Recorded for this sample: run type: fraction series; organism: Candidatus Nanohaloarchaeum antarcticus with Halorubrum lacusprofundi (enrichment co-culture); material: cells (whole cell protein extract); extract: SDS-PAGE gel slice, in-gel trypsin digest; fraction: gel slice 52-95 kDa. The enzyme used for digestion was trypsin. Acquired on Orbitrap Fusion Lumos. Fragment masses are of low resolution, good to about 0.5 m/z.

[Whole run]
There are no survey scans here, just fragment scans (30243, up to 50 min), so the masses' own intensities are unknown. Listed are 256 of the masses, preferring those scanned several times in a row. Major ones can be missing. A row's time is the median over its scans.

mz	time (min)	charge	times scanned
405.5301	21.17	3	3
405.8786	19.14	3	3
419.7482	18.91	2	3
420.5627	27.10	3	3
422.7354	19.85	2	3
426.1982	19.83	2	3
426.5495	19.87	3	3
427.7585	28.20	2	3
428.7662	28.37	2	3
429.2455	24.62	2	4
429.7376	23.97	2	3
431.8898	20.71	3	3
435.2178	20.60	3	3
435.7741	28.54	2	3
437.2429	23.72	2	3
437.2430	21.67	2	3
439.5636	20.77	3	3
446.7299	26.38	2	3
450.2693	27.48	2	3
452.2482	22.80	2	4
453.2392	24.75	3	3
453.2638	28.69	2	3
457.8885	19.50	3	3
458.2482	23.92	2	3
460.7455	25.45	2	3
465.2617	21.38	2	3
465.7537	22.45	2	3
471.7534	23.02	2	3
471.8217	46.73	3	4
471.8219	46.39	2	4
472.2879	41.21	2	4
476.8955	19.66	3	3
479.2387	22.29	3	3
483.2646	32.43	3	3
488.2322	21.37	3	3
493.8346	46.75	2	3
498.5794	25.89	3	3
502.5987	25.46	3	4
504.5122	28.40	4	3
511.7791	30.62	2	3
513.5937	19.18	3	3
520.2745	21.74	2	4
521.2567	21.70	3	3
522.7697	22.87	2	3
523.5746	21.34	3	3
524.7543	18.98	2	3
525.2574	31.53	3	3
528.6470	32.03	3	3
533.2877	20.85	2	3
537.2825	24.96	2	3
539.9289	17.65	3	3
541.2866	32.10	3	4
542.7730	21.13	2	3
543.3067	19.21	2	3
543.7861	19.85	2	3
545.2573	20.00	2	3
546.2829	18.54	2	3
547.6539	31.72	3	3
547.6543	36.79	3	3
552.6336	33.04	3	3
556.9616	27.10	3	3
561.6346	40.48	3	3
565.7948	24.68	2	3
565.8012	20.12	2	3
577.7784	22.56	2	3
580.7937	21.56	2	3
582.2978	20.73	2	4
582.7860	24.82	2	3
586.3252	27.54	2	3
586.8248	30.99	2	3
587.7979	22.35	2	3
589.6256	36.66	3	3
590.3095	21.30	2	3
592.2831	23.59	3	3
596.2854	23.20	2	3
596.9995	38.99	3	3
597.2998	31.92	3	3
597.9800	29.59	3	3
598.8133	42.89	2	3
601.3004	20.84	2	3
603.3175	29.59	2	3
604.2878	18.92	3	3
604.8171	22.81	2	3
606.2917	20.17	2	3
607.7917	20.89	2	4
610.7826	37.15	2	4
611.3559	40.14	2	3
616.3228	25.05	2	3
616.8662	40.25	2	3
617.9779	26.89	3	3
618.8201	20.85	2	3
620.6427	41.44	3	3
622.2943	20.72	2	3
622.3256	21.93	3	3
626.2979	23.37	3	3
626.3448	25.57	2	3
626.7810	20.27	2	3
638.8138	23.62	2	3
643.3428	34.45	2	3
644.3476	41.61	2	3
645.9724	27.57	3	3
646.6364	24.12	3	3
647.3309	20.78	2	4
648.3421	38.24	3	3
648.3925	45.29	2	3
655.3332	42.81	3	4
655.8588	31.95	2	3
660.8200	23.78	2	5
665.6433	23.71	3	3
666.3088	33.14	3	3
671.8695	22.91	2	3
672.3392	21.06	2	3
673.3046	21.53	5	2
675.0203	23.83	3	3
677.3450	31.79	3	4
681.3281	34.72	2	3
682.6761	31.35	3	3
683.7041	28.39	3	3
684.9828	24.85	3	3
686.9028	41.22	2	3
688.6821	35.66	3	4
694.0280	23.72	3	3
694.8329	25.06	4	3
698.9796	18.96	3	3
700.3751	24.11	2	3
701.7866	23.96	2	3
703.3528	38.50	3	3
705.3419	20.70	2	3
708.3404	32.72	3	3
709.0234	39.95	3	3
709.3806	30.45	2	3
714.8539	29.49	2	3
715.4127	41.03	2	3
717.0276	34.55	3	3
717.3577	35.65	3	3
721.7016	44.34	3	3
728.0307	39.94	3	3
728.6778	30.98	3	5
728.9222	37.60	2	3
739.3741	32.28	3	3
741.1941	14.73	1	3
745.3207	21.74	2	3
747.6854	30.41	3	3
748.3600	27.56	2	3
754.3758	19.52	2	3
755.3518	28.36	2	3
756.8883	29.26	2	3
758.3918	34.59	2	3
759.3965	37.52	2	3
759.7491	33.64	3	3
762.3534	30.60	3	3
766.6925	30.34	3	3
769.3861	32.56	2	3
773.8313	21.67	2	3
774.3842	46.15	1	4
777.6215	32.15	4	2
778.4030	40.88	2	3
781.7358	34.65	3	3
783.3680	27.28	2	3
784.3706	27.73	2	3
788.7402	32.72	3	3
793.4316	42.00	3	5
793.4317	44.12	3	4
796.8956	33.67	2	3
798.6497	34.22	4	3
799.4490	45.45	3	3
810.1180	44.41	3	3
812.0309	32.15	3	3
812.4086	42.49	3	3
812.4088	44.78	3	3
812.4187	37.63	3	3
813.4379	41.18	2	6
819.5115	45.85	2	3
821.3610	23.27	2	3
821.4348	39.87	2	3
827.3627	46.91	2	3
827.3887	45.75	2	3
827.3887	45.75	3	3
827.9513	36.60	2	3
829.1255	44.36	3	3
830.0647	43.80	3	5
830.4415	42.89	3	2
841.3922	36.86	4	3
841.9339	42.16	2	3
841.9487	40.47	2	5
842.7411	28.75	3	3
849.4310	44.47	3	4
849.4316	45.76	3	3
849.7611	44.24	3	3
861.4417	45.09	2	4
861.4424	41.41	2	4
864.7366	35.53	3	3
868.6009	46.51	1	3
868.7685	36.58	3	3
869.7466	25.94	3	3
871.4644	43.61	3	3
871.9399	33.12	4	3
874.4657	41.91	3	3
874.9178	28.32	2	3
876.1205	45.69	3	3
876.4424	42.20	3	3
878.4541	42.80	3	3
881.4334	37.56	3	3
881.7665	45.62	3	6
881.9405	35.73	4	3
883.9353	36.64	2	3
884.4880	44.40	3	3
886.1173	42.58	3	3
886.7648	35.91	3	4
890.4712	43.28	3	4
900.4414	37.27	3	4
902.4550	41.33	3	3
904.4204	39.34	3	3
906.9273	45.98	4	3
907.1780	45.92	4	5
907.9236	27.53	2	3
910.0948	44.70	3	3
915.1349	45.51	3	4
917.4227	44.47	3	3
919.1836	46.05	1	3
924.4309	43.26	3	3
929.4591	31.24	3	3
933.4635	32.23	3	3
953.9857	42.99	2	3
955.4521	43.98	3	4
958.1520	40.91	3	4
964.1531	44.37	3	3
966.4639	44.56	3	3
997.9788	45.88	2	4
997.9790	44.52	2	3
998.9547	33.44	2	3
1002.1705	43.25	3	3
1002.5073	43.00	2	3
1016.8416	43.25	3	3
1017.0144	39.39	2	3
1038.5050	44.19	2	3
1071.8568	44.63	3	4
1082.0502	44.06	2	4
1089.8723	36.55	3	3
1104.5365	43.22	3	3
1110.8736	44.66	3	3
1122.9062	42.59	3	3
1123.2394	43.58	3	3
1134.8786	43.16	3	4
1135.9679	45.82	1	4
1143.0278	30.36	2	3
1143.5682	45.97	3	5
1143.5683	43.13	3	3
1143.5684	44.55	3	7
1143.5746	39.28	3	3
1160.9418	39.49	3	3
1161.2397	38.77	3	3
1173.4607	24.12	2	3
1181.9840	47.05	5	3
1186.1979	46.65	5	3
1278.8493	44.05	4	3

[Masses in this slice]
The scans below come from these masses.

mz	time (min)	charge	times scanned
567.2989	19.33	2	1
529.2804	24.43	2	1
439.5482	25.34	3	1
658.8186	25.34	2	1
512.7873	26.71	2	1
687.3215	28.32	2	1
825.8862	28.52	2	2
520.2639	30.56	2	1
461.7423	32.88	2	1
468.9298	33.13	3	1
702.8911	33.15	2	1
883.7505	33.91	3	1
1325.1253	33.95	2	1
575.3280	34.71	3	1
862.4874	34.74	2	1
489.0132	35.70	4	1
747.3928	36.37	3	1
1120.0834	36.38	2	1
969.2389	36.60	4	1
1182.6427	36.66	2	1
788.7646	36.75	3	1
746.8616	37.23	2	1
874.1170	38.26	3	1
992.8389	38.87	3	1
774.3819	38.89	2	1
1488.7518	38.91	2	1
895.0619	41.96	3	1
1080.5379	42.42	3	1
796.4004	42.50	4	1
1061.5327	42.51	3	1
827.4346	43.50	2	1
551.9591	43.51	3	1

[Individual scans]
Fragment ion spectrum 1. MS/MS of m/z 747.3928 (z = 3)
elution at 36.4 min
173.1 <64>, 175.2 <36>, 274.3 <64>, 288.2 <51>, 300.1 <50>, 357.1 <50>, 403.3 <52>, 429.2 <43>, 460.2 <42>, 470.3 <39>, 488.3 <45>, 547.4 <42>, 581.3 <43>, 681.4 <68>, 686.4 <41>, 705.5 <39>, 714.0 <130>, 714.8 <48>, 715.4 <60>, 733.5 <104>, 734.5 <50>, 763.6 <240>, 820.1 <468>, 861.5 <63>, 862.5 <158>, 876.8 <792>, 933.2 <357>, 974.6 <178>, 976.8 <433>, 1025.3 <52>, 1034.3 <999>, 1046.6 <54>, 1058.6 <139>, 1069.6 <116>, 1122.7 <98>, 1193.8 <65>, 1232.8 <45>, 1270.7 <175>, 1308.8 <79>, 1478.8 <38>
Peaks accounted for: [(175.2, "y1 +R"), (274.3, "y2 +V"), (403.3, "y3 +E"), (681.4, "y5 +YD"), (1058.6, "y8 +YTI"), (1270.7, "y10 +PD"), (714.0, "y11 2+ +R"), (763.6, "y12 2+ +V"), (820.1, "y13 2+ +L"), (876.8, "y14 2+ +L"), (933.2, "y15 2+ +L"), (976.8, "y16 2+ +S"), (1034.3, "y17 2+ +D"), (1069.6, "y18 2+ +A"), (173.1, "b2 +TA"), (288.2, "b3 +D"), (488.3, "b5 +SL"), (861.5, "b15 2+"), (357.1, "b4-H2O"), (470.3, "b5-H2O"), (974.6, "b17-H2O 2+"), (686.4, "a7")]
Sequences that fit:
* TADSLLLVRPDYTIYDEVR isolated at M+1 (prob. 0.99)

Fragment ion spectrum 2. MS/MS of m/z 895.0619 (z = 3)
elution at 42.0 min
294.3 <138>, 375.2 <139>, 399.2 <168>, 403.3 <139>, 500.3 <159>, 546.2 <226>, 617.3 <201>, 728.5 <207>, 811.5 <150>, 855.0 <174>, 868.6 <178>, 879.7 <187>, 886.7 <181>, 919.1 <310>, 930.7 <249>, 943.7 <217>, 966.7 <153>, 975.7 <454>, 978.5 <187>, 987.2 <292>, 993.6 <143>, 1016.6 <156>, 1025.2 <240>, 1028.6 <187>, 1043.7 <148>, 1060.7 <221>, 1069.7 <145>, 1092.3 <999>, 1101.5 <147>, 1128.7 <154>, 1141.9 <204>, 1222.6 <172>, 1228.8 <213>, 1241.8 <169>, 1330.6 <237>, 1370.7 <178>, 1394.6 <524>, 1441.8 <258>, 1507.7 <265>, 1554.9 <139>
Peaks accounted for: -
Sequences that fit: none found

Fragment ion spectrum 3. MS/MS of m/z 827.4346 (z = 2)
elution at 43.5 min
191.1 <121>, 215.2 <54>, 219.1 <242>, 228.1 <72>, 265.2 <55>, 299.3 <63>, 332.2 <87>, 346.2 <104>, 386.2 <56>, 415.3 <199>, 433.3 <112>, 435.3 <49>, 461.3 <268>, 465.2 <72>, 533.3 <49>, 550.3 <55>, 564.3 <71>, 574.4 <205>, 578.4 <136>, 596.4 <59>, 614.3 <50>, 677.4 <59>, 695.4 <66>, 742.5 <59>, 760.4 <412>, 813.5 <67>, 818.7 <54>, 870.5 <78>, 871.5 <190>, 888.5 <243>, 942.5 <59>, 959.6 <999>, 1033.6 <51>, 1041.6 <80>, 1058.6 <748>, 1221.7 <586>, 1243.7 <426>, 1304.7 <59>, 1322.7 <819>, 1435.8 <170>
Peaks accounted for: [(346.2, "y3 +QAK"), (461.3, "y4 +D"), (574.4, "y5 +L"), (760.4, "y6 +W"), (888.5, "y7 +Q"), (959.6, "y8 +A"), (1058.6, "y9 +V"), (1221.7, "y10 +Y"), (1322.7, "y11 +T"), (1435.8, "y12 +I"), (219.1, "b2 +AF"), (332.2, "b3 +I"), (433.3, "b4 +T"), (596.4, "b5 +Y"), (695.4, "b6 +V"), (742.5, "y6-H2O"), (870.5, "y7-H2O"), (871.5, "y7-NH3"), (942.5, "y8-NH3"), (1041.6, "y9-NH3"), (1304.7, "y11-H2O"), (415.3, "b4-H2O"), (578.4, "b5-H2O"), (677.4, "b6-H2O"), (191.1, "a2"), (818.7, "precursor-H2O 2+")]
Sequences that fit:
* AFITYVAQWLDQAK (prob. 0.99)

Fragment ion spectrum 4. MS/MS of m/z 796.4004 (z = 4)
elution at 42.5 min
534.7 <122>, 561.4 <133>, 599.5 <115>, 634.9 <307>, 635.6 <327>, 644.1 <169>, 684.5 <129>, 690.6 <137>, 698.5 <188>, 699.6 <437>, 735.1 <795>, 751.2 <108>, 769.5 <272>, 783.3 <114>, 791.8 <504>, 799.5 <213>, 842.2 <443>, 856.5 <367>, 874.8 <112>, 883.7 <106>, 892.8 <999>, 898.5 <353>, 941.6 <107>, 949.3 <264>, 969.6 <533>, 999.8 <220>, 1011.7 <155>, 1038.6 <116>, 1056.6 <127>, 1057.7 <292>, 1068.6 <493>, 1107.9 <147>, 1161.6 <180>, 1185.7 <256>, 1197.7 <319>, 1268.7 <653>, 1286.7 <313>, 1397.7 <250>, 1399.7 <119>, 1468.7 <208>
Peaks accounted for: [(561.4, "y5"), (698.5, "y6 +H"), (769.5, "y7 +A"), (898.5, "y8 +E"), (1011.7, "y9 +L"), (1068.6, "y10 +G"), (1197.7, "y11 +E"), (599.5, "y11 2+"), (1268.7, "y12 +A"), (634.9, "y12 2+"), (1397.7, "y13 +E"), (699.6, "y13 2+"), (1468.7, "y14 +A"), (735.1, "y14 2+"), (791.8, "y15 2+ +L"), (842.2, "y16 2+ +T"), (892.8, "y17 2+ +T"), (999.8, "y19 2+ +TI"), (1107.9, "y21 2+ +SE"), (684.5, "b6"), (799.5, "b7 +D"), (856.5, "b8 +G"), (969.6, "b9 +L"), (1056.6, "b10 +S"), (1185.7, "b11 +E"), (1286.7, "b12 +T"), (644.1, "b12 2+"), (751.2, "b14 2+ +IT"), (883.7, "y17-H2O 2+"), (1038.6, "b10-H2O"), (941.6, "a9 or b27 3+"), (949.3, "y18 2+ or b18-H2O 2+"), (1399.7, "b13 or y27 2+")]
Sequences that fit:
* LDRDALDGLSETITTLAEAEGLEAHAESVR (prob. 0.99)

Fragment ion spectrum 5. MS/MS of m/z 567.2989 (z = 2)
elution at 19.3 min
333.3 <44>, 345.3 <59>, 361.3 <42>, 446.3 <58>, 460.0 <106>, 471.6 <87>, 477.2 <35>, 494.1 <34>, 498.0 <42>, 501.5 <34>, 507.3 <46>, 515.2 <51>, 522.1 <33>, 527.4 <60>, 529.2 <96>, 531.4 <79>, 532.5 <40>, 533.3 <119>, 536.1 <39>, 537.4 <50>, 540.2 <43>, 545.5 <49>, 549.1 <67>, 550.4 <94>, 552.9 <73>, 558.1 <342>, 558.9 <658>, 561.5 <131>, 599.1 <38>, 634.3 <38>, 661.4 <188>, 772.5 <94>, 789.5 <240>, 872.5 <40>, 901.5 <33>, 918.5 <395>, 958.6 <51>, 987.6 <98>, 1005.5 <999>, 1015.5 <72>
Peaks accounted for: [(333.3, "y3 +ASR"), (446.3, "y4 +L"), (533.3, "y5 +S"), (661.4, "y6 +Q"), (789.5, "y7 +Q"), (918.5, "y8 +E"), (460.0, "y8 2+"), (1005.5, "y9 +S"), (345.3, "b3 +KSE"), (872.5, "b8"), (772.5, "y7-NH3"), (901.5, "y8-NH3"), (987.6, "y9-H2O"), (558.1, "precursor-H2O 2+")]
Sequences that fit:
* KSEQQSLASR (prob. 0.99)

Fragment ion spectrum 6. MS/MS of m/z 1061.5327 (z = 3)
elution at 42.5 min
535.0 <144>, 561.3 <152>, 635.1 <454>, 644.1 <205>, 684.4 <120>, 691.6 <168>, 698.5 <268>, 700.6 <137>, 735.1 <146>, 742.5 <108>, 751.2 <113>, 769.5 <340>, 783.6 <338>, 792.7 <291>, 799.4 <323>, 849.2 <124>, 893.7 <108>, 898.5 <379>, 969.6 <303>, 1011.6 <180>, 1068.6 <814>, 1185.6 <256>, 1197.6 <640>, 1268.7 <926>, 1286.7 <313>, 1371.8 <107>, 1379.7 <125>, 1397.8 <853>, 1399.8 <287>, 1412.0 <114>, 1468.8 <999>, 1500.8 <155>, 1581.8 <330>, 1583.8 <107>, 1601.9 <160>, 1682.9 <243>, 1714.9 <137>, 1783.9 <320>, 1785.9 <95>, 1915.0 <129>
Same neutral mass as scan 4, at another charge and at about the same time. Shared peaks include that scan's y9, y10, y11, y12, y12 2+, y13, y14 and y14 2+.
Peaks accounted for: [(561.3, "y5"), (698.5, "y6 +H"), (769.5, "y7 +A"), (898.5, "y8 +E"), (1011.6, "y9 +L"), (1068.6, "y10 +G"), (535.0, "y10 2+"), (1197.6, "y11 +E"), (1268.7, "y12 +A"), (635.1, "y12 2+"), (1397.8, "y13 +E"), (1468.8, "y14 +A"), (735.1, "y14 2+"), (1581.8, "y15 +L"), (1682.9, "y16 +T"), (1783.9, "y17 +T"), (684.4, "b6"), (799.4, "b7 +D"), (969.6, "b9 +GL"), (1185.6, "b11 +SE"), (1286.7, "b12 +T"), (644.1, "b12 2+"), (700.6, "b13 2+ +I"), (1500.8, "b14 +T"), (751.2, "b14 2+"), (1601.9, "b15 +T"), (1714.9, "b16 +L"), (1785.9, "b17 +A"), (893.7, "b17 2+"), (1915.0, "b18 +E"), (1412.0, "b27 2+"), (1379.7, "y13-H2O"), (1583.8, "b15-H2O"), (792.7, "b15-H2O 2+"), (849.2, "b16-H2O 2+"), (1371.8, "a13"), (1399.8, "b13 or y27 2+")]
Sequences that fit:
* LDRDALDGLSETITTLAEAEGLEAHAESVR (prob. 0.99)

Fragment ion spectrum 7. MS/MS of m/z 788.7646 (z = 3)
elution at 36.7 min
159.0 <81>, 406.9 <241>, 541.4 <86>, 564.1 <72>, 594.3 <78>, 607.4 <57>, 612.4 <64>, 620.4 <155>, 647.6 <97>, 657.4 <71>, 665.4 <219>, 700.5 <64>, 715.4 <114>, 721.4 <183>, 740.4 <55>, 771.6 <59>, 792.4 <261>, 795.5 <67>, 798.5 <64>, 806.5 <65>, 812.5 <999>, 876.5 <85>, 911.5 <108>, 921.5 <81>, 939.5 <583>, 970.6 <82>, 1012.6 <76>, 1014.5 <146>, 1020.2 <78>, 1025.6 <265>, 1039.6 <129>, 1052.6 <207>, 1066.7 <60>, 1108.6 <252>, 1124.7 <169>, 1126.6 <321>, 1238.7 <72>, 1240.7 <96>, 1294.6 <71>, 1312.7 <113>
Peaks accounted for: [(715.4, "y6"), (812.5, "y7 +P"), (406.9, "y7 2+"), (911.5, "y8 +V"), (1025.6, "y9 +N"), (1124.7, "y10 +V"), (541.4, "b5"), (612.4, "b6 +A"), (798.5, "b8 +GE"), (1014.5, "b10 +TD"), (1240.7, "b12 +LI"), (795.5, "y7-NH3"), (594.3, "b6-H2O")]
Sequences that fit:
* VSQLLAGETDLIVNVPPQEVSR (prob. 0.90)

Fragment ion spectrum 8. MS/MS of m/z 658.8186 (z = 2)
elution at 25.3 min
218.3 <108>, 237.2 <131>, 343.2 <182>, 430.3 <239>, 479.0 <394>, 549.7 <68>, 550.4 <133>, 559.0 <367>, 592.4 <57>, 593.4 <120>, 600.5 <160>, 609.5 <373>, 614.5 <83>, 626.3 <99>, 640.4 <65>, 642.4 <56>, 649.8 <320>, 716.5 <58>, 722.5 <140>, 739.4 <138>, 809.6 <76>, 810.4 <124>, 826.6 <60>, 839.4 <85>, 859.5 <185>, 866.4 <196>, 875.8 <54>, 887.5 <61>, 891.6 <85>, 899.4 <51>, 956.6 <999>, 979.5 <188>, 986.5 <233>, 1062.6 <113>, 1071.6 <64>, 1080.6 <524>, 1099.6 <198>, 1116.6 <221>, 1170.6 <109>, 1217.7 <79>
Peaks accounted for: [(218.3, "y2 +AK"), (593.4, "y5 +DFI"), (722.5, "y6 +E"), (859.5, "y7 +H"), (956.6, "y8 +P"), (479.0, "y8 2+"), (1116.6, "y9 +C[Carbamidomethyl]"), (559.0, "y9 2+"), (1217.7, "y10 +T"), (609.5, "y10 2+"), (839.4, "b7"), (986.5, "b8 +F"), (1099.6, "b9 +I"), (1170.6, "b10 +A"), (600.5, "y10-H2O 2+"), (343.2, "b3-H2O"), (1071.6, "a9"), (430.3, "a4 or y7 2+"), (649.8, "precursor-H2O 2+")]
Sequences that fit:
* VTC[Carbamidomethyl]PHEDFIAK (prob. 0.99)

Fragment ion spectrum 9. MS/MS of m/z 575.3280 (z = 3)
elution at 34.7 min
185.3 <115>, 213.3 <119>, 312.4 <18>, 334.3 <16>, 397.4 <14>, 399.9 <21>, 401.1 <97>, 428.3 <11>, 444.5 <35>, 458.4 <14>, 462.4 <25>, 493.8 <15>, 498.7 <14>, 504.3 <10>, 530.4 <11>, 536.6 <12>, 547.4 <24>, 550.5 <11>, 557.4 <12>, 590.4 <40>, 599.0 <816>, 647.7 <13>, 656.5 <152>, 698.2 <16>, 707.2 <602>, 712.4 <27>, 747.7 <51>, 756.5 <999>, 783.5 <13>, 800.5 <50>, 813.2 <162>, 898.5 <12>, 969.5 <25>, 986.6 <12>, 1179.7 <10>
Peaks accounted for: [(444.5, "y3 +RLR"), (800.5, "y7"), (401.1, "y7 2+"), (599.0, "y11 2+"), (399.9, "y11 3+"), (656.5, "y12 2+ +D"), (707.2, "y13 2+ +T"), (756.5, "y14 2+ +V"), (813.2, "y15 2+ +L"), (213.3, "b2 +VL"), (712.4, "y6-NH3"), (969.5, "y9-NH3"), (747.7, "y14-H2O 2+"), (185.3, "a2")]
Sequences that fit:
* VLVTDPIADAGLDRLR (prob. 0.99)

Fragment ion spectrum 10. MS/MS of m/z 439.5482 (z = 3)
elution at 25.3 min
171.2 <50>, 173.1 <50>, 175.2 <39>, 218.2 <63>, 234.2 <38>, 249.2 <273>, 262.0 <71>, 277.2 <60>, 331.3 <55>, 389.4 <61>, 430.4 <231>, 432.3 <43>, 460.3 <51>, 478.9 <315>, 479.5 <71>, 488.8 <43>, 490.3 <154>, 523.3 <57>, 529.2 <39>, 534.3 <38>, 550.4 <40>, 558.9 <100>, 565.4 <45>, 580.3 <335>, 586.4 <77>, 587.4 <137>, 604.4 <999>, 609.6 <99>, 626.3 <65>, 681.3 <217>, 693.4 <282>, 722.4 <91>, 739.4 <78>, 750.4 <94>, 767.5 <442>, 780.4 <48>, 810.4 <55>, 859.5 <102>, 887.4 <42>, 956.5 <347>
Same neutral mass as scan 8, at another charge and at about the same time. Recurring here: scan 8's y2, y6, y7, y8, y8 2+, y9 2+ and y10 2+.
Peaks accounted for: [(218.2, "y2 +AK"), (331.3, "y3 +I"), (722.4, "y6 +EDF"), (859.5, "y7 +H"), (430.4, "y7 2+"), (956.5, "y8 +P"), (478.9, "y8 2+"), (558.9, "y9 2+ +C[Carbamidomethyl]"), (609.6, "y10 2+ +T"), (460.3, "y4-H2O"), (173.1, "a2")]
Sequences that fit:
* VTC[Carbamidomethyl]PHEDFIAK (prob. 0.99)

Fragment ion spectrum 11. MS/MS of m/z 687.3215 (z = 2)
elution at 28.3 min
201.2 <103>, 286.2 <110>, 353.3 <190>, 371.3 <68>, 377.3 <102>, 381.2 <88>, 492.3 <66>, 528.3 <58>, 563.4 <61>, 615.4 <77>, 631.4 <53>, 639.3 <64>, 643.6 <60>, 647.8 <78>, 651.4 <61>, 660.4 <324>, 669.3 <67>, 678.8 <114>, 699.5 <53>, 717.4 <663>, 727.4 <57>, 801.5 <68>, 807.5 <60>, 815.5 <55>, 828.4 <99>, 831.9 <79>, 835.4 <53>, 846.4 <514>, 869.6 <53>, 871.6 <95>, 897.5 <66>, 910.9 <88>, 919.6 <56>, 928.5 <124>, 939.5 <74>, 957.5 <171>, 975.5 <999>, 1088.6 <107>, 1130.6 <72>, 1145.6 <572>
Peaks accounted for: [(377.3, "y3 +MAR"), (492.3, "y4 +D"), (563.4, "y5 +A"), (660.4, "y6 +P"), (717.4, "y7 +G"), (846.4, "y8 +E"), (975.5, "y9 +E"), (1088.6, "y10 +I"), (1145.6, "y11 +G"), (286.2, "b3 +EVG"), (528.3, "b5 +IE"), (699.5, "y7-H2O"), (828.4, "y8-H2O"), (957.5, "y9-H2O"), (381.2, "b4-H2O"), (639.3, "b6-H2O"), (201.2, "a2"), (371.3, "a4")]
Sequences that fit:
* EVGIEEGPADMAR (prob. 0.99)

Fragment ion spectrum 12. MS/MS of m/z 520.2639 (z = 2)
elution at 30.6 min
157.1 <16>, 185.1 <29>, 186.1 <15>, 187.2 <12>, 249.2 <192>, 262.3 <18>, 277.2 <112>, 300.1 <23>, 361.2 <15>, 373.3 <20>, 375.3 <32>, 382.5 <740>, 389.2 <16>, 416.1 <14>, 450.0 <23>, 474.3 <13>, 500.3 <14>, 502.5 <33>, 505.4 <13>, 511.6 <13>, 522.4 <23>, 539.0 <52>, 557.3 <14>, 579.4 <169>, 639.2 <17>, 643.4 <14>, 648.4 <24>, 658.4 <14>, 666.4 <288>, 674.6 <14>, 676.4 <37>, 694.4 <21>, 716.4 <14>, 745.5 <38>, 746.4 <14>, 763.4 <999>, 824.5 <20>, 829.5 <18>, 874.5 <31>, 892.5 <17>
Peaks accounted for: [(262.3, "y2 +SR"), (375.3, "y3 +I"), (522.4, "y4 +F"), (579.4, "y5 +G"), (666.4, "y6 +S"), (763.4, "y7 +P"), (382.5, "y7 2+"), (277.2, "b2 +FE"), (648.4, "y6-H2O"), (745.5, "y7-H2O"), (874.5, "y8-H2O"), (249.2, "a2")]
Sequences that fit:
* FEPSGFISR (prob. 0.99)

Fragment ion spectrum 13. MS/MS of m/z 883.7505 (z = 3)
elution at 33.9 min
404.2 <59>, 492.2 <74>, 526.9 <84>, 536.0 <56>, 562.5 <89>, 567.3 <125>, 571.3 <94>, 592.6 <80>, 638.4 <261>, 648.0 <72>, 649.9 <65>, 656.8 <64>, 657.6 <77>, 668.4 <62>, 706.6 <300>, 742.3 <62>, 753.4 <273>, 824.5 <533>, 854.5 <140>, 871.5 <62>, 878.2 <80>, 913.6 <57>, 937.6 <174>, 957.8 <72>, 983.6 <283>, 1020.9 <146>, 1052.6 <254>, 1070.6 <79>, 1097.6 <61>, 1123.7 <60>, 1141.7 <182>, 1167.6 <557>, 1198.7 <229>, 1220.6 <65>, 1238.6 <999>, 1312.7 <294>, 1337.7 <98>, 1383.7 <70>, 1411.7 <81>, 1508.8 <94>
Peaks accounted for: [(404.2, "y4"), (567.3, "y5 +Y"), (638.4, "y6 +A"), (753.4, "y7 +D"), (824.5, "y8 +A"), (937.6, "y9 +L"), (1052.6, "y10 +D"), (1167.6, "y11 +D"), (1238.6, "y12 +A"), (1337.7, "y13 +V"), (1508.8, "y15 +GN"), (1097.6, "y22 2+"), (668.4, "b6"), (854.5, "b8 +SV"), (983.6, "b9 +E"), (492.2, "b9 2+"), (1070.6, "b10 +S"), (536.0, "b10 2+"), (1141.7, "b11 +A"), (571.3, "b11 2+"), (1198.7, "b12 +G"), (1312.7, "b13 +N"), (656.8, "b13 2+"), (1411.7, "b14 +V"), (706.6, "b14 2+"), (913.6, "b18 2+"), (1220.6, "y12-H2O"), (562.5, "b11-H2O 2+"), (648.0, "b13-H2O 2+"), (526.9, "y10 2+ or b10-H2O 2+")]
Sequences that fit:
* IDARPDSVESAGNVADDLADAYTGAR (prob. 0.99)

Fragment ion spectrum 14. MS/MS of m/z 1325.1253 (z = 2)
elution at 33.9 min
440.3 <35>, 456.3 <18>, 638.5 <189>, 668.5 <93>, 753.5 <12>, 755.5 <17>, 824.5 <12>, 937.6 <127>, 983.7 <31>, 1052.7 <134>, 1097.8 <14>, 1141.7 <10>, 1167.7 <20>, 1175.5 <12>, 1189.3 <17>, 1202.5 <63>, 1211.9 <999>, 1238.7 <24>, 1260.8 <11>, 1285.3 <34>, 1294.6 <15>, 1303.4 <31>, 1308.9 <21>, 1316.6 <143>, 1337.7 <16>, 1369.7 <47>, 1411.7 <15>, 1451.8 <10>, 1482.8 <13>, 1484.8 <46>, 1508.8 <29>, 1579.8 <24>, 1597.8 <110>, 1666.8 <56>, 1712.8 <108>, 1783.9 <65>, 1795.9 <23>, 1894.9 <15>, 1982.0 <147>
Same neutral mass as scan 13, in a different charge state and at about the same time. The peaks in common include scan 13's y6, y7, y8, y9, y11, y12, y13 and y15.
Peaks accounted for: [(638.5, "y6"), (753.5, "y7 +D"), (824.5, "y8 +A"), (937.6, "y9 +L"), (1167.7, "y11 +DD"), (1238.7, "y12 +A"), (1337.7, "y13 +V"), (1451.8, "y14 +N"), (1508.8, "y15 +G"), (1666.8, "y17 +SA"), (1795.9, "y18 +E"), (1894.9, "y19 +V"), (1982.0, "y20 +S"), (456.3, "b4"), (668.5, "b6 +PD"), (755.5, "b7 +S"), (983.7, "b9 +VE"), (1141.7, "b11 +SA"), (1411.7, "b14 +GNV"), (1482.8, "b15 +A"), (1597.8, "b16 +D"), (1712.8, "b17 +D"), (1052.7, "y10 or b10-H2O")]
Sequences that fit:
* IDARPDSVESAGNVADDLADAYTGAR (prob. 0.99)

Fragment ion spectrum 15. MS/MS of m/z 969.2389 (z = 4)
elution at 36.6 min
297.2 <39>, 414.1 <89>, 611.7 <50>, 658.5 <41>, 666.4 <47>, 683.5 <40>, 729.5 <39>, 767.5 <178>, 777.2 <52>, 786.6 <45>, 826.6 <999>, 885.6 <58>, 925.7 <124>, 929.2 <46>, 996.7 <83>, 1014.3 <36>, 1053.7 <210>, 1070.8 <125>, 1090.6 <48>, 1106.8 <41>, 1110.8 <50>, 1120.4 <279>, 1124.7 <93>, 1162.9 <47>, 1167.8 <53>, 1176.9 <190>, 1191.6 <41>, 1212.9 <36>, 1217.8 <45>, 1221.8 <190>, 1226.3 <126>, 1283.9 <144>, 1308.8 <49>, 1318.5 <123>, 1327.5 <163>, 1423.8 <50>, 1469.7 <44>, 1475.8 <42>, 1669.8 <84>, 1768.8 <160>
Peaks accounted for: [(658.5, "y6"), (729.5, "y7 +A"), (826.6, "y8 +P"), (414.1, "y8 2+"), (925.7, "y9 +V"), (996.7, "y10 +A"), (1053.7, "y11 +G"), (1124.7, "y12 +A"), (1221.8, "y13 +P"), (611.7, "y13 2+"), (1308.8, "y14 +S"), (1423.8, "y15 +D"), (929.2, "y27 3+"), (666.4, "b7"), (767.5, "b8 +T"), (1090.6, "b11 +PPE"), (1191.6, "b12 +T"), (1469.7, "b14 +YD"), (1669.8, "b16 +TV"), (1768.8, "b17 +V"), (1070.8, "b20 2+ +KEN"), (1120.4, "b21 2+ +V"), (1176.9, "b22 2+ +L"), (1226.3, "b23 2+ +V"), (1283.9, "b24 2+ +D"), (1327.5, "b25 2+ +S"), (1106.8, "y12-H2O"), (1167.8, "b22-H2O 2+"), (1318.5, "b25-H2O 2+")]
Sequences that fit:
* GGDGIHETPPETYDTVVKENVLVDSPAGAVPAVAEAIR (prob. 0.99)

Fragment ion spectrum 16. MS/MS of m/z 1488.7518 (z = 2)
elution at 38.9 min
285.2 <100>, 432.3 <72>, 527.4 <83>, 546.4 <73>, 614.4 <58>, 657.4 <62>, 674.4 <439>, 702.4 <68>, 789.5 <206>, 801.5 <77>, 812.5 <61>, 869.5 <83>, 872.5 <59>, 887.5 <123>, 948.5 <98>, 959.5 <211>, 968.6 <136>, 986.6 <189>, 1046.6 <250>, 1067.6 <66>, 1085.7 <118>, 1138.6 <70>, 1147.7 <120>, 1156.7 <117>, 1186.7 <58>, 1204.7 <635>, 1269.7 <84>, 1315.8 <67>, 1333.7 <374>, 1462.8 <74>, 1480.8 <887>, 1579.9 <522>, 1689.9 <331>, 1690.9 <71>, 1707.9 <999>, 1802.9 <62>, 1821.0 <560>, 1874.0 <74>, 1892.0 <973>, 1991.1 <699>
Peaks accounted for: [(432.3, "y4"), (546.4, "y5 +N"), (674.4, "y6 +Q"), (789.5, "y7 +D"), (959.5, "y9 +GI"), (1046.6, "y10 +S"), (1147.7, "y11 +T"), (1204.7, "y12 +G"), (1333.7, "y13 +E"), (1480.8, "y14 +F"), (1579.9, "y15 +V"), (1707.9, "y16 +Q"), (1821.0, "y17 +I"), (1892.0, "y18 +A"), (1991.1, "y19 +V"), (285.2, "b3 +GQV"), (527.4, "b5 +LE"), (614.4, "b6 +S"), (887.5, "b9 +SEG"), (986.6, "b10 +V"), (1085.7, "b11 +V"), (1156.7, "b12 +A"), (1269.7, "b13 +I"), (657.4, "y6-NH3"), (1186.7, "y12-H2O"), (1315.8, "y13-H2O"), (1462.8, "y14-H2O"), (1689.9, "y16-H2O"), (1802.9, "y17-H2O"), (1874.0, "y18-H2O"), (812.5, "b8-H2O"), (869.5, "b9-H2O"), (968.6, "b10-H2O"), (1067.6, "b11-H2O")]
Sequences that fit:
* GQVLESSEGVVAIQVFEGTSGIDQNASVR (prob. 0.99)

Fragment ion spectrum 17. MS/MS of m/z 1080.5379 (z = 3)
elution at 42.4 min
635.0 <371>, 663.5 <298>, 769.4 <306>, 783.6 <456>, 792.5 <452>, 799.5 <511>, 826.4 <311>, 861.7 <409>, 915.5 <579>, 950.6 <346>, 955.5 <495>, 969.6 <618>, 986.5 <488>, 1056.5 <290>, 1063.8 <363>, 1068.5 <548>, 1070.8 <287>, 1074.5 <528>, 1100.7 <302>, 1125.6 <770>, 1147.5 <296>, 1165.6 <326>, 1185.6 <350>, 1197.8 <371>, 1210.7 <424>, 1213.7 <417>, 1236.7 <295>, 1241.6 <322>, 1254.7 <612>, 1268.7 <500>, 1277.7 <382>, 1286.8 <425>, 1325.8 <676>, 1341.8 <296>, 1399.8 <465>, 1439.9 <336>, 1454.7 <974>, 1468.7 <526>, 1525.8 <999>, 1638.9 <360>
Peaks accounted for: [(826.4, "y7"), (955.5, "y8 +E"), (1068.5, "y9 +L"), (1125.6, "y10 +G"), (1254.7, "y11 +E"), (1325.8, "y12 +A"), (663.5, "y12 2+"), (1454.7, "y13 +E"), (1525.8, "y14 +A"), (1638.9, "y15 +L"), (799.5, "b7"), (969.6, "b9 +GL"), (1056.5, "b10 +S"), (1185.6, "b11 +E"), (1286.8, "b12 +T"), (1399.8, "b13 +I"), (1236.7, "y11-H2O"), (1268.7, "b12-H2O"), (1074.5, "precursor-H2O 3+")]
Sequences that fit:
* LDRDALDGLSETITTLAEAEGLEAH[Carbamidomethyl]AESVR (prob. 0.35)
* LDRDALDGLSETITTLAEAEGLE[Carbamidomethyl]AHAESVR (prob. 0.15)
* LDRDALDGLSETITTLAEAEGLEAHAE[Carbamidomethyl]SVR (prob. 0.15)
* something else (prob. 0.35)

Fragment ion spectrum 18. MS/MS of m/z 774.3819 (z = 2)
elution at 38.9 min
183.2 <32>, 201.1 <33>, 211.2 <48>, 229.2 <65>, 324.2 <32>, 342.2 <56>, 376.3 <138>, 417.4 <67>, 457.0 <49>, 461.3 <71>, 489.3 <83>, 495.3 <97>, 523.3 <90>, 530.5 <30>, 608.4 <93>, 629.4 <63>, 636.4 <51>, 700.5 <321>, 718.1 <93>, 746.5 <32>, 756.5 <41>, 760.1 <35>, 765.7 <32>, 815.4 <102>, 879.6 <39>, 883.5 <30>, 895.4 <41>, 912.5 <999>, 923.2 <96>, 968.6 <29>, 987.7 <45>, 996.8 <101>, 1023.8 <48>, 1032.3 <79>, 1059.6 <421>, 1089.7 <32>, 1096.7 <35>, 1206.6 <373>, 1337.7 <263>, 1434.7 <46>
Peaks accounted for: [(417.4, "y3 +IER"), (629.4, "y5 +PD"), (700.5, "y6 +A"), (815.4, "y7 +D"), (912.5, "y8 +P"), (457.0, "y8 2+"), (1059.6, "y9 +F"), (530.5, "y9 2+"), (1206.6, "y10 +F"), (1337.7, "y11 +M"), (1434.7, "y12 +P"), (718.1, "y12 2+"), (211.2, "b2 +LP"), (342.2, "b3 +M"), (489.3, "b4 +F"), (636.4, "b5 +F"), (895.4, "y8-NH3"), (324.2, "b3-H2O"), (183.2, "a2"), (461.3, "a4"), (608.4, "a5"), (765.7, "precursor-H2O 2+")]
Sequences that fit:
* LPMFFPDAPDIER (prob. 0.99)

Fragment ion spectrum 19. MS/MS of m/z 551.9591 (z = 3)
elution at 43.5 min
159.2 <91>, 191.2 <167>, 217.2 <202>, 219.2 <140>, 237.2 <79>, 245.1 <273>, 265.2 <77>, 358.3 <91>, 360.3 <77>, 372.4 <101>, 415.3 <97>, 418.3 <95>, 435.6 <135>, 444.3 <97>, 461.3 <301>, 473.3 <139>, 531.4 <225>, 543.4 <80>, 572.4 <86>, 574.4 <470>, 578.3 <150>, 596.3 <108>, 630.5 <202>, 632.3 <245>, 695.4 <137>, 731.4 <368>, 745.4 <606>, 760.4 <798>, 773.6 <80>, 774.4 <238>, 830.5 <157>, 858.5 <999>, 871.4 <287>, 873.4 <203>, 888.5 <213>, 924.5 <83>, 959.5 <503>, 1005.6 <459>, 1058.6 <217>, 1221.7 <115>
Same neutral mass as scan 3, in a different charge state and at about the same time. Recurring here: that scan's b6, y4, y5, y6, y7, y8, y9 and y10.
Peaks accounted for: [(461.3, "y4"), (574.4, "y5 +L"), (760.4, "y6 +W"), (888.5, "y7 +Q"), (959.5, "y8 +A"), (1058.6, "y9 +V"), (1221.7, "y10 +Y"), (219.2, "b2 +AF"), (217.2, "b4 2+ +IT"), (596.3, "b5 +Y"), (695.4, "b6 +V"), (871.4, "y7-NH3"), (415.3, "b4-H2O"), (578.3, "b5-H2O"), (745.4, "b13-H2O 2+"), (191.2, "a2"), (159.2, "W immonium")]
Sequences that fit:
* AFITYVAQWLDQAK (prob. 0.99)

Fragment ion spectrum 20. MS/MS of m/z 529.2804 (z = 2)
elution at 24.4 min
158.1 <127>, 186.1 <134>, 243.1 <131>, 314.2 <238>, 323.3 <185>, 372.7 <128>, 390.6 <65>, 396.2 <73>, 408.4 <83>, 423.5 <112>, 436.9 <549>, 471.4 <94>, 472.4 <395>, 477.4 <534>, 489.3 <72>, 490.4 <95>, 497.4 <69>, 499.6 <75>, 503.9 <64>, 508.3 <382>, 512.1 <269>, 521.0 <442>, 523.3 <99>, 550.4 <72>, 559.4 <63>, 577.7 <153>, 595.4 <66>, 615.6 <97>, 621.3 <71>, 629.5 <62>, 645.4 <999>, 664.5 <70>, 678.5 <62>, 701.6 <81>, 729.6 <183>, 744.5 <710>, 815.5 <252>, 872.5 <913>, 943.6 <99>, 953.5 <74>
Peaks accounted for: [(508.3, "y4"), (645.4, "y5 +H"), (323.3, "y5 2+"), (744.5, "y6 +V"), (372.7, "y6 2+"), (815.5, "y7 +A"), (408.4, "y7 2+"), (872.5, "y8 +G"), (436.9, "y8 2+"), (943.6, "y9 +A"), (472.4, "y9 2+"), (186.1, "b2 +NA"), (243.1, "b3 +G"), (314.2, "b4 +A"), (550.4, "b6 +VH"), (621.3, "b7 +A"), (396.2, "b5-NH3"), (158.1, "a2 or y1-NH3")]
Sequences that fit:
* NAGAVHAYVR (prob. 0.99)

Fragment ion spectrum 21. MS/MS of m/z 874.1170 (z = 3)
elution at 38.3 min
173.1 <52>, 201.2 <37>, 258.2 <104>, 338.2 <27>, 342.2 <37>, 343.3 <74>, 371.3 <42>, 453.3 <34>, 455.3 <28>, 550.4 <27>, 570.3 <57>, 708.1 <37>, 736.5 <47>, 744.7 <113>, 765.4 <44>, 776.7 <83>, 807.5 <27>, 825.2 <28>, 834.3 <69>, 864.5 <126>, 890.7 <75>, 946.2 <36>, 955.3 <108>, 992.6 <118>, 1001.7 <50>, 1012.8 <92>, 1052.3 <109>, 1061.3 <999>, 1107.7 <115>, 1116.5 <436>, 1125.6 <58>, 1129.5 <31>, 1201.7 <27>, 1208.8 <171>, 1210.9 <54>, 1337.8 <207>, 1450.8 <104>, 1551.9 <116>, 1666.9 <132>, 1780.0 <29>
Peaks accounted for: [(338.2, "y2 +YR"), (550.4, "y4 +LV"), (736.5, "y5 +W"), (807.5, "y6 +A"), (864.5, "y7 +G"), (992.6, "y8 +K"), (1107.7, "y9 +D"), (1208.8, "y10 +T"), (1337.8, "y11 +E"), (1450.8, "y12 +L"), (1551.9, "y13 +T"), (776.7, "y13 2+"), (1666.9, "y14 +D"), (834.3, "y14 2+"), (1780.0, "y15 +L"), (890.7, "y15 2+"), (955.3, "y16 2+ +E"), (1012.8, "y17 2+ +D"), (1061.3, "y18 2+ +P"), (708.1, "y18 3+"), (201.2, "b2 +SL"), (258.2, "b3 +G"), (371.3, "b4 +I"), (825.2, "y14-H2O 2+"), (946.2, "y16-H2O 2+"), (1052.3, "y18-H2O 2+"), (173.1, "a2"), (343.3, "a4"), (744.7, "y19-H2O 3+ or y19-NH3 3+"), (1116.5, "y19-H2O 2+ or y19-NH3 2+")]
Sequences that fit:
* SLGIQPDELDTLETDKGAWLVYR isolated at M+1 (prob. 0.99)

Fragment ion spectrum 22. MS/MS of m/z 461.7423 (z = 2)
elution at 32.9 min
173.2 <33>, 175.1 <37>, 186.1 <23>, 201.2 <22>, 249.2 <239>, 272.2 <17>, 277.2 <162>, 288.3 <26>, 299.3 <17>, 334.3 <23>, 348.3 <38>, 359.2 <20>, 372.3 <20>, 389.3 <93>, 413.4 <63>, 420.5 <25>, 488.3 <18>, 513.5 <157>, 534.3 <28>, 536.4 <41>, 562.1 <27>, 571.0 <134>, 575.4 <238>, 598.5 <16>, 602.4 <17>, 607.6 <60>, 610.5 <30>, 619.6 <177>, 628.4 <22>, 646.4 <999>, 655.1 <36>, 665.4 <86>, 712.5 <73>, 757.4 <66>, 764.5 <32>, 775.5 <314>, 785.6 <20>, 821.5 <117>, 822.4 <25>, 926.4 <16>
Peaks accounted for: [(175.1, "y1 +R"), (288.3, "y2 +L"), (389.3, "y3 +T"), (575.4, "y4 +W"), (646.4, "y5 +A"), (775.5, "y6 +E"), (277.2, "b2 +FE"), (348.3, "b3 +A"), (534.3, "b4 +W"), (628.4, "y5-H2O"), (757.4, "y6-H2O"), (249.2, "a2")]
Sequences that fit:
* FEAWTLR (prob. 0.99)

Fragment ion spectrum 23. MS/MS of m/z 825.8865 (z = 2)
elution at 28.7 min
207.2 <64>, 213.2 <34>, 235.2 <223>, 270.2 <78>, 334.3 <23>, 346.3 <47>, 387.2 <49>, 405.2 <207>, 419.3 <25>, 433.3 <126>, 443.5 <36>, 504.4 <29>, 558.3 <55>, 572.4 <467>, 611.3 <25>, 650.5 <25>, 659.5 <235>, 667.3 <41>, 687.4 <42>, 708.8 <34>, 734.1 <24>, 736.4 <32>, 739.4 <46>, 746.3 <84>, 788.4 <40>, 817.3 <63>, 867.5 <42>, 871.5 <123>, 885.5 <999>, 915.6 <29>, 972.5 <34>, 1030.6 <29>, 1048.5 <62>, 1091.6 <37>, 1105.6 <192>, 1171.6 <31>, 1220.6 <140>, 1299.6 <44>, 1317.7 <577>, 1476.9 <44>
Peaks accounted for: [(346.3, "y4"), (572.4, "y6 +PE"), (687.4, "y7 +D"), (788.4, "y8 +T"), (885.5, "y9 +P"), (443.5, "y9 2+"), (1048.5, "y10 +Y"), (1105.6, "y11 +G"), (1220.6, "y12 +D"), (1317.7, "y13 +P"), (659.5, "y13 2+"), (708.8, "y14 2+ +V"), (235.2, "b2 +YA"), (334.3, "b3 +V"), (867.5, "y9-H2O"), (1030.6, "y10-H2O"), (1299.6, "y13-H2O"), (650.5, "y13-H2O 2+"), (207.2, "a2")]
Sequences that fit:
* YAVPDGYPTDPEAGAK (prob. 0.99)

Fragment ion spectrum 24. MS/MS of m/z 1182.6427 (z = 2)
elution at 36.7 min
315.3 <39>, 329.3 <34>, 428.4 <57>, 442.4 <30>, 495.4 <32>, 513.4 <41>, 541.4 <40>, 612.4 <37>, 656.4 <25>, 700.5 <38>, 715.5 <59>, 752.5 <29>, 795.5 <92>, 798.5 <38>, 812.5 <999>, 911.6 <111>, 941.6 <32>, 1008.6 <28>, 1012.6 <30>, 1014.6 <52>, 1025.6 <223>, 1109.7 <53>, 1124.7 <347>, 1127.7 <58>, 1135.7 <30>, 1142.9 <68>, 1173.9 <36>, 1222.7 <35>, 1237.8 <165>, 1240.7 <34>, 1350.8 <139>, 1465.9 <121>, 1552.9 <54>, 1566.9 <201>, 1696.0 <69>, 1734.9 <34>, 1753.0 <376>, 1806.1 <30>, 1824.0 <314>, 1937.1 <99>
The same neutral mass as scan 7, in a different charge state and at about the same time. The peaks in common include that scan's b8, b10, b12, y6, y7, y8, y9 and y10.
Peaks accounted for: [(715.5, "y6"), (812.5, "y7 +P"), (911.6, "y8 +V"), (1025.6, "y9 +N"), (1124.7, "y10 +V"), (1237.8, "y11 +I"), (1350.8, "y12 +L"), (1465.9, "y13 +D"), (1566.9, "y14 +T"), (1696.0, "y15 +E"), (1753.0, "y16 +G"), (1824.0, "y17 +A"), (1937.1, "y18 +L"), (315.3, "b3 +VSQ"), (428.4, "b4 +L"), (541.4, "b5 +L"), (612.4, "b6 +A"), (798.5, "b8 +GE"), (1014.6, "b10 +TD"), (1127.7, "b11 +L"), (1240.7, "b12 +I"), (1552.9, "b15 +VNV"), (795.5, "y7-NH3"), (1008.6, "y9-NH3"), (1734.9, "y16-H2O"), (1806.1, "y17-H2O"), (1109.7, "b11-H2O"), (1222.7, "b12-H2O"), (513.4, "a5"), (1173.9, "precursor-H2O 2+")]
Sequences that fit:
* VSQLLAGETDLIVNVPPQEVSR (prob. 0.99)

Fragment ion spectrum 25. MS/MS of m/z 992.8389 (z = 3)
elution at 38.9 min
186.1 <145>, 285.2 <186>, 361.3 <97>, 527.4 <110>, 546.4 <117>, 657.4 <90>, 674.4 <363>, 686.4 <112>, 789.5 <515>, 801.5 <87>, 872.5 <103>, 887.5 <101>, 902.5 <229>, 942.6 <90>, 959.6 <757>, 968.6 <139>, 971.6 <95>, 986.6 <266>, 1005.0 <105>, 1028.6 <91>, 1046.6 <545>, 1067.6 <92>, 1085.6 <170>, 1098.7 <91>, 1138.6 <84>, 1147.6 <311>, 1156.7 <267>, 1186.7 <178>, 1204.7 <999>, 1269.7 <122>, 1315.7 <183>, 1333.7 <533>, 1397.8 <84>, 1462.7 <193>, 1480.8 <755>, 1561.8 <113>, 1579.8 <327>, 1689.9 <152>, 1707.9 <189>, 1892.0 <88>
Same neutral mass as scan 16, in a different charge state and at about the same time. Shared peaks include scan 16's y10, y11, y12, y13, y14, y15, y16 and y18.
Peaks accounted for: [(361.3, "y3 +SVR"), (546.4, "y5 +NA"), (674.4, "y6 +Q"), (789.5, "y7 +D"), (902.5, "y8 +I"), (959.6, "y9 +G"), (1046.6, "y10 +S"), (1147.6, "y11 +T"), (1204.7, "y12 +G"), (1333.7, "y13 +E"), (1480.8, "y14 +F"), (1579.8, "y15 +V"), (1707.9, "y16 +Q"), (1892.0, "y18 +AI"), (186.1, "b2 +GQ"), (285.2, "b3 +V"), (527.4, "b5 +LE"), (887.5, "b9"), (986.6, "b10 +V"), (1085.6, "b11 +V"), (1156.7, "b12 +A"), (1269.7, "b13 +I"), (1397.8, "b14 +Q"), (657.4, "y6-NH3"), (942.6, "y9-NH3"), (1028.6, "y10-H2O"), (1186.7, "y12-H2O"), (1315.7, "y13-H2O"), (1462.7, "y14-H2O"), (1561.8, "y15-H2O"), (1689.9, "y16-H2O"), (968.6, "b10-H2O"), (1067.6, "b11-H2O"), (1138.6, "y22 2+ or b12-H2O")]
Sequences that fit:
* GQVLESSEGVVAIQVFEGTSGIDQNASVR (prob. 0.99)

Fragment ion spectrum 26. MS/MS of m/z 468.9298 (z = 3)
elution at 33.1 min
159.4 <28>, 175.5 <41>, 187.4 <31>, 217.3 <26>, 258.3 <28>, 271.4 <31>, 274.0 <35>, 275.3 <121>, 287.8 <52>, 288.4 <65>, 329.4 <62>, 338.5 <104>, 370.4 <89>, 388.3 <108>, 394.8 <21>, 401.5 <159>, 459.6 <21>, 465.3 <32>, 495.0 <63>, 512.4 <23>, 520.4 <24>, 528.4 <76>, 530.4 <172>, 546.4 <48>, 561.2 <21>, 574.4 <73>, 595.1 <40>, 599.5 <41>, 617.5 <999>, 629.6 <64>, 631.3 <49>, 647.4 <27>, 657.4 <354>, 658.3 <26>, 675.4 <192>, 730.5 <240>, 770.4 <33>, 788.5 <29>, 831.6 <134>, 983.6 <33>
Peaks accounted for: [(288.4, "y2 +IR"), (401.5, "y3 +I"), (530.4, "y4 +E"), (617.5, "y5 +S"), (730.5, "y6 +I"), (831.6, "y7 +T"), (275.3, "b2 +HH"), (388.3, "b3 +I"), (574.4, "b4 +W"), (287.8, "b4 2+"), (675.4, "b5 +T"), (338.5, "b5 2+"), (788.5, "b6 +I"), (394.8, "b6 2+"), (512.4, "y4-H2O"), (370.4, "b3-H2O"), (657.4, "b5-H2O"), (546.4, "a4"), (658.3, "b5-H2O iso1")]
Sequences that fit:
* HHIWTISEIIR (prob. 0.99)

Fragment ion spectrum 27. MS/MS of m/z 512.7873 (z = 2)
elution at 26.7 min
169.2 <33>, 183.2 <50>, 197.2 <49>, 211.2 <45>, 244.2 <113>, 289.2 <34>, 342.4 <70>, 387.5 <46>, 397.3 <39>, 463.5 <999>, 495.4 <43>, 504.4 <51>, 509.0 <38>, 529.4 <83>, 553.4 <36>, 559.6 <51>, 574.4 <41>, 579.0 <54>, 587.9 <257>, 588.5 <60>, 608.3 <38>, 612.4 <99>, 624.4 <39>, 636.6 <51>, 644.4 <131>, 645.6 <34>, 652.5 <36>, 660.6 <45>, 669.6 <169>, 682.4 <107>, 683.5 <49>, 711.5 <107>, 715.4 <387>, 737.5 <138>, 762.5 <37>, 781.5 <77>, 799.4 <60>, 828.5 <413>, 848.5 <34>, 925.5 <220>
Peaks accounted for: [(244.2, "y2 +PK"), (529.4, "y5 +GVE"), (644.4, "y6 +D"), (715.4, "y7 +A"), (828.5, "y8 +L"), (925.5, "y9 +P"), (463.5, "y9 2+"), (197.2, "b2 +VP"), (553.4, "b6"), (652.5, "b7 +V"), (781.5, "b8 +E"), (169.2, "a2"), (624.4, "a7"), (645.6, "y6 iso1")]
Sequences that fit:
* VPLADGVEPK (prob. 0.99)

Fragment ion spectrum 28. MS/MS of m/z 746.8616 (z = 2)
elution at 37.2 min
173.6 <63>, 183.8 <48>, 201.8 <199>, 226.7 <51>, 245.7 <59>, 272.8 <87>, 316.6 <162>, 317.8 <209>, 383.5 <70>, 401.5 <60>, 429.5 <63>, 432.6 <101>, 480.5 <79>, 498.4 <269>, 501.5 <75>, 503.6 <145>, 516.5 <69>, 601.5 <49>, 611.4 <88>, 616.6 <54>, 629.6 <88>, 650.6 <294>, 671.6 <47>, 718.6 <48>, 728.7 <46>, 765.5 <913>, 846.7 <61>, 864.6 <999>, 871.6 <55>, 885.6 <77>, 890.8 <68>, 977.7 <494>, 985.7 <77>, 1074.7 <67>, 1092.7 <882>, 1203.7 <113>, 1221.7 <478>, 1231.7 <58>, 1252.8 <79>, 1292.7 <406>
Peaks accounted for: [(432.6, "y4"), (503.6, "y5 +A"), (650.6, "y6 +F"), (765.5, "y7 +D"), (864.6, "y8 +V"), (977.7, "y9 +L"), (1092.7, "y10 +D"), (1221.7, "y11 +E"), (1292.7, "y12 +A"), (401.5, "b4"), (516.5, "b5 +D"), (629.6, "b6 +L"), (728.7, "b7 +V"), (846.7, "y8-H2O"), (480.5, "y9-H2O 2+"), (1074.7, "y10-H2O"), (1203.7, "y11-H2O"), (498.4, "b5-H2O"), (601.5, "a6"), (611.4, "b6-H2O or y11 2+")]
Sequences that fit:
* EAAEDLVDFADGLK (prob. 0.99)

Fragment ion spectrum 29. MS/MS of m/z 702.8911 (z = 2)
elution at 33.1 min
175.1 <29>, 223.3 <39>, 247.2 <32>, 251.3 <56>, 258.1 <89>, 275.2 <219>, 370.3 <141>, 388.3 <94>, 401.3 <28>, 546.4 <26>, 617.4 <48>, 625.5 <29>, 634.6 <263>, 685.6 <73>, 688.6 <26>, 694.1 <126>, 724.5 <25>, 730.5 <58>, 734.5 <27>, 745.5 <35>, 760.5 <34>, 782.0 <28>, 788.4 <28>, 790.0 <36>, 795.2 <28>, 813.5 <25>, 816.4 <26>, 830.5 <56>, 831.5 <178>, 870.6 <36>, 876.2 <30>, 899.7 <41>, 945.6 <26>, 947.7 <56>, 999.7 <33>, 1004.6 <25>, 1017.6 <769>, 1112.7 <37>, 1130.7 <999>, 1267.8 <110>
The same neutral mass as scan 26, in a different charge state and at about the same time. Recurring here: that scan's b2, b3, b6, y3, y5, y6 and y7.
Peaks accounted for: [(175.1, "y1 +R"), (401.3, "y3 +II"), (617.4, "y5 +SE"), (730.5, "y6 +I"), (831.5, "y7 +T"), (1017.6, "y8 +W"), (1130.7, "y9 +I"), (1267.8, "y10 +H"), (634.6, "y10 2+"), (275.2, "b2 +HH"), (388.3, "b3 +I"), (788.4, "b6 +WTI"), (1004.6, "b8 +SE"), (813.5, "y7-H2O"), (999.7, "y8-H2O"), (1112.7, "y9-H2O"), (625.5, "y10-H2O 2+"), (258.1, "b2-NH3"), (370.3, "b3-H2O"), (247.2, "a2"), (546.4, "a4"), (760.5, "a6"), (694.1, "precursor-H2O 2+")]
Sequences that fit:
* HHIWTISEIIR (prob. 0.99)

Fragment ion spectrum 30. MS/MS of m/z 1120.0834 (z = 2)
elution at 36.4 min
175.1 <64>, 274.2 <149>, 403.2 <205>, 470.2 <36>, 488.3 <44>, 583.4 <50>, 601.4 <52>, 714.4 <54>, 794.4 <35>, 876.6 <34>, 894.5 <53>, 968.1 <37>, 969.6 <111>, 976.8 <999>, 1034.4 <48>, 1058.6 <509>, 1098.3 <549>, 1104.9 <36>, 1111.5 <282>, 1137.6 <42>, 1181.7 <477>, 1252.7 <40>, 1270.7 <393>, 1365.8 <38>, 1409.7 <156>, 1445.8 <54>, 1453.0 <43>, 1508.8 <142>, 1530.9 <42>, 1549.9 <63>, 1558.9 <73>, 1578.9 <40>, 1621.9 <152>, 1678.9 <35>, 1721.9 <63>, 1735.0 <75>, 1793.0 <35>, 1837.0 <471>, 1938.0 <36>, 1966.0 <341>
Peaks accounted for: [(175.1, "y1 +R"), (274.2, "y2 +V"), (403.2, "y3 +E"), (794.4, "y6 +IYD"), (1058.6, "y8 +YT"), (1270.7, "y10 +PD"), (876.6, "y14 2+"), (976.8, "y16 2+ +SL"), (1034.4, "y17 2+ +D"), (488.3, "b5"), (601.4, "b6 +L"), (714.4, "b7 +L"), (969.6, "b9 +VR"), (1181.7, "b11 +PD"), (1445.8, "b13 +YT"), (1558.9, "b14 +I"), (1721.9, "b15 +Y"), (1837.0, "b16 +D"), (1966.0, "b17 +E"), (1252.7, "y10-H2O"), (1409.7, "y11-NH3"), (1508.8, "y12-NH3"), (1621.9, "y13-NH3"), (1735.0, "y14-NH3"), (470.2, "b5-H2O"), (583.4, "b6-H2O"), (1530.9, "a14"), (1938.0, "a17")]
Sequences that fit:
* TADSLLLVRPDYTIYDEVR (prob. 0.99)

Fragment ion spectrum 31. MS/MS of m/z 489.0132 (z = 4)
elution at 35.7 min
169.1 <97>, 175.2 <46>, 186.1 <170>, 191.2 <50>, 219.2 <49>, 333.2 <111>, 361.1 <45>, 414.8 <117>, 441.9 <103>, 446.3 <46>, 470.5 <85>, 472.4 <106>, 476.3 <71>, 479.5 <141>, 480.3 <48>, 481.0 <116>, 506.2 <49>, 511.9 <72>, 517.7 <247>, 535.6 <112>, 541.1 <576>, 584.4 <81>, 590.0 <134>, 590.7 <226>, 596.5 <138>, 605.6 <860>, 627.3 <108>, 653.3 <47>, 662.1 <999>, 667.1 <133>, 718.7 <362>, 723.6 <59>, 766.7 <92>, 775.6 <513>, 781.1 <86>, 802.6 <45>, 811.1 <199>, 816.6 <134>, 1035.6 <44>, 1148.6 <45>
Peaks accounted for: [(175.2, "y1 +R"), (414.8, "y7 2+"), (472.4, "y8 2+ +D"), (541.1, "y9 2+ +H"), (361.1, "y9 3+"), (605.6, "y10 2+ +E"), (662.1, "y11 2+ +I"), (441.9, "y11 3+"), (718.7, "y12 2+ +L"), (479.5, "y12 3+"), (775.6, "y13 2+ +N"), (517.7, "y13 3+"), (811.1, "y14 2+ +A"), (590.0, "y15 3+ +F"), (186.1, "b2 +GQ"), (333.2, "b3 +F"), (506.2, "b9 2+"), (596.5, "y10-H2O 2+"), (169.1, "b2-NH3")]
Sequences that fit:
* GQFANLIEHDVLARVDR (prob. 0.99)

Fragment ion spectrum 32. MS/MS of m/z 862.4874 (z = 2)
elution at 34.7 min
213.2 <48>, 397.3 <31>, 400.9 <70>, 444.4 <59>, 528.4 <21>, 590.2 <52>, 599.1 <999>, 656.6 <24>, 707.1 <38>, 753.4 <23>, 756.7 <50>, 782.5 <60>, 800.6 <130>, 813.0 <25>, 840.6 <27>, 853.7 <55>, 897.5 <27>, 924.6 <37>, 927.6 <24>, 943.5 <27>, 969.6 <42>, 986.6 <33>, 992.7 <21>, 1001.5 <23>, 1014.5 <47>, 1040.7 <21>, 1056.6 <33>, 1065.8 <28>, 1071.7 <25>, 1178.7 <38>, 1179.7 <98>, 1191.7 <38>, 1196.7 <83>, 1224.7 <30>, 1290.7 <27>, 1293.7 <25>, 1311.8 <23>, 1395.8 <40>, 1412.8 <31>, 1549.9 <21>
The same neutral mass as scan 9, in a different charge state and at about the same time. The peaks in common include that scan's b2, y3, y7, y11 2+, y12 2+, y13 2+, y14 2+ and y15 2+.
Peaks accounted for: [(444.4, "y3 +RLR"), (800.6, "y7"), (986.6, "y9 +AD"), (1196.7, "y11 +PI"), (599.1, "y11 2+"), (1311.8, "y12 +D"), (656.6, "y12 2+"), (1412.8, "y13 +T"), (707.1, "y13 2+"), (756.7, "y14 2+ +V"), (813.0, "y15 2+ +L"), (213.2, "b2 +VL"), (528.4, "b5 +VTD"), (924.6, "b9"), (1549.9, "b15"), (782.5, "y7-H2O"), (897.5, "y8-H2O"), (969.6, "y9-NH3"), (1178.7, "y11-H2O"), (1179.7, "y11-NH3"), (1293.7, "y12-H2O"), (1395.8, "y13-NH3"), (853.7, "precursor-H2O 2+")]
Sequences that fit:
* VLVTDPIADAGLDRLR (prob. 0.99)

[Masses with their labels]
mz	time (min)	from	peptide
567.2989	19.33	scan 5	KSEQQSLASR
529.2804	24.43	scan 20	NAGAVHAYVR
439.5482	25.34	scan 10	VTC[Carbamidomethyl]PHEDFIAK
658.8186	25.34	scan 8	VTC[Carbamidomethyl]PHEDFIAK
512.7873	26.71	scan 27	VPLADGVEPK
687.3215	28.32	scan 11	EVGIEEGPADMAR
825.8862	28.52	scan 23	YAVPDGYPTDPEAGAK
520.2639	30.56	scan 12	FEPSGFISR
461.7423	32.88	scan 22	FEAWTLR
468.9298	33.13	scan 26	HHIWTISEIIR
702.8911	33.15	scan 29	HHIWTISEIIR
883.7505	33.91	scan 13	IDARPDSVESAGNVADDLADAYTGAR
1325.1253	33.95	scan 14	IDARPDSVESAGNVADDLADAYTGAR
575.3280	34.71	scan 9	VLVTDPIADAGLDRLR
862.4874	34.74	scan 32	VLVTDPIADAGLDRLR
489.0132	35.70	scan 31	GQFANLIEHDVLARVDR
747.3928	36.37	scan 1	TADSLLLVRPDYTIYDEVR isolated at M+1
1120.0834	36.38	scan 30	TADSLLLVRPDYTIYDEVR
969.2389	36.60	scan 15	GGDGIHETPPETYDTVVKENVLVDSPAGAVPAVAEAIR
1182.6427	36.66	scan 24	VSQLLAGETDLIVNVPPQEVSR
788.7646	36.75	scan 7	VSQLLAGETDLIVNVPPQEVSR
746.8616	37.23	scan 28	EAAEDLVDFADGLK
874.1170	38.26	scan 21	SLGIQPDELDTLETDKGAWLVYR isolated at M+1
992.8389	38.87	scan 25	GQVLESSEGVVAIQVFEGTSGIDQNASVR
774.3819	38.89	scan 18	LPMFFPDAPDIER
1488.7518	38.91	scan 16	GQVLESSEGVVAIQVFEGTSGIDQNASVR
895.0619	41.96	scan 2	unlabelled
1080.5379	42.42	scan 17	LDRDALDGLSETITTLAEAEGLEAH[Carbamidomethyl]AESVR (only a guess)
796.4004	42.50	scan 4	LDRDALDGLSETITTLAEAEGLEAHAESVR
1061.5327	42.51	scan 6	LDRDALDGLSETITTLAEAEGLEAHAESVR
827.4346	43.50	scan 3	AFITYVAQWLDQAK
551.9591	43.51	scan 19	AFITYVAQWLDQAK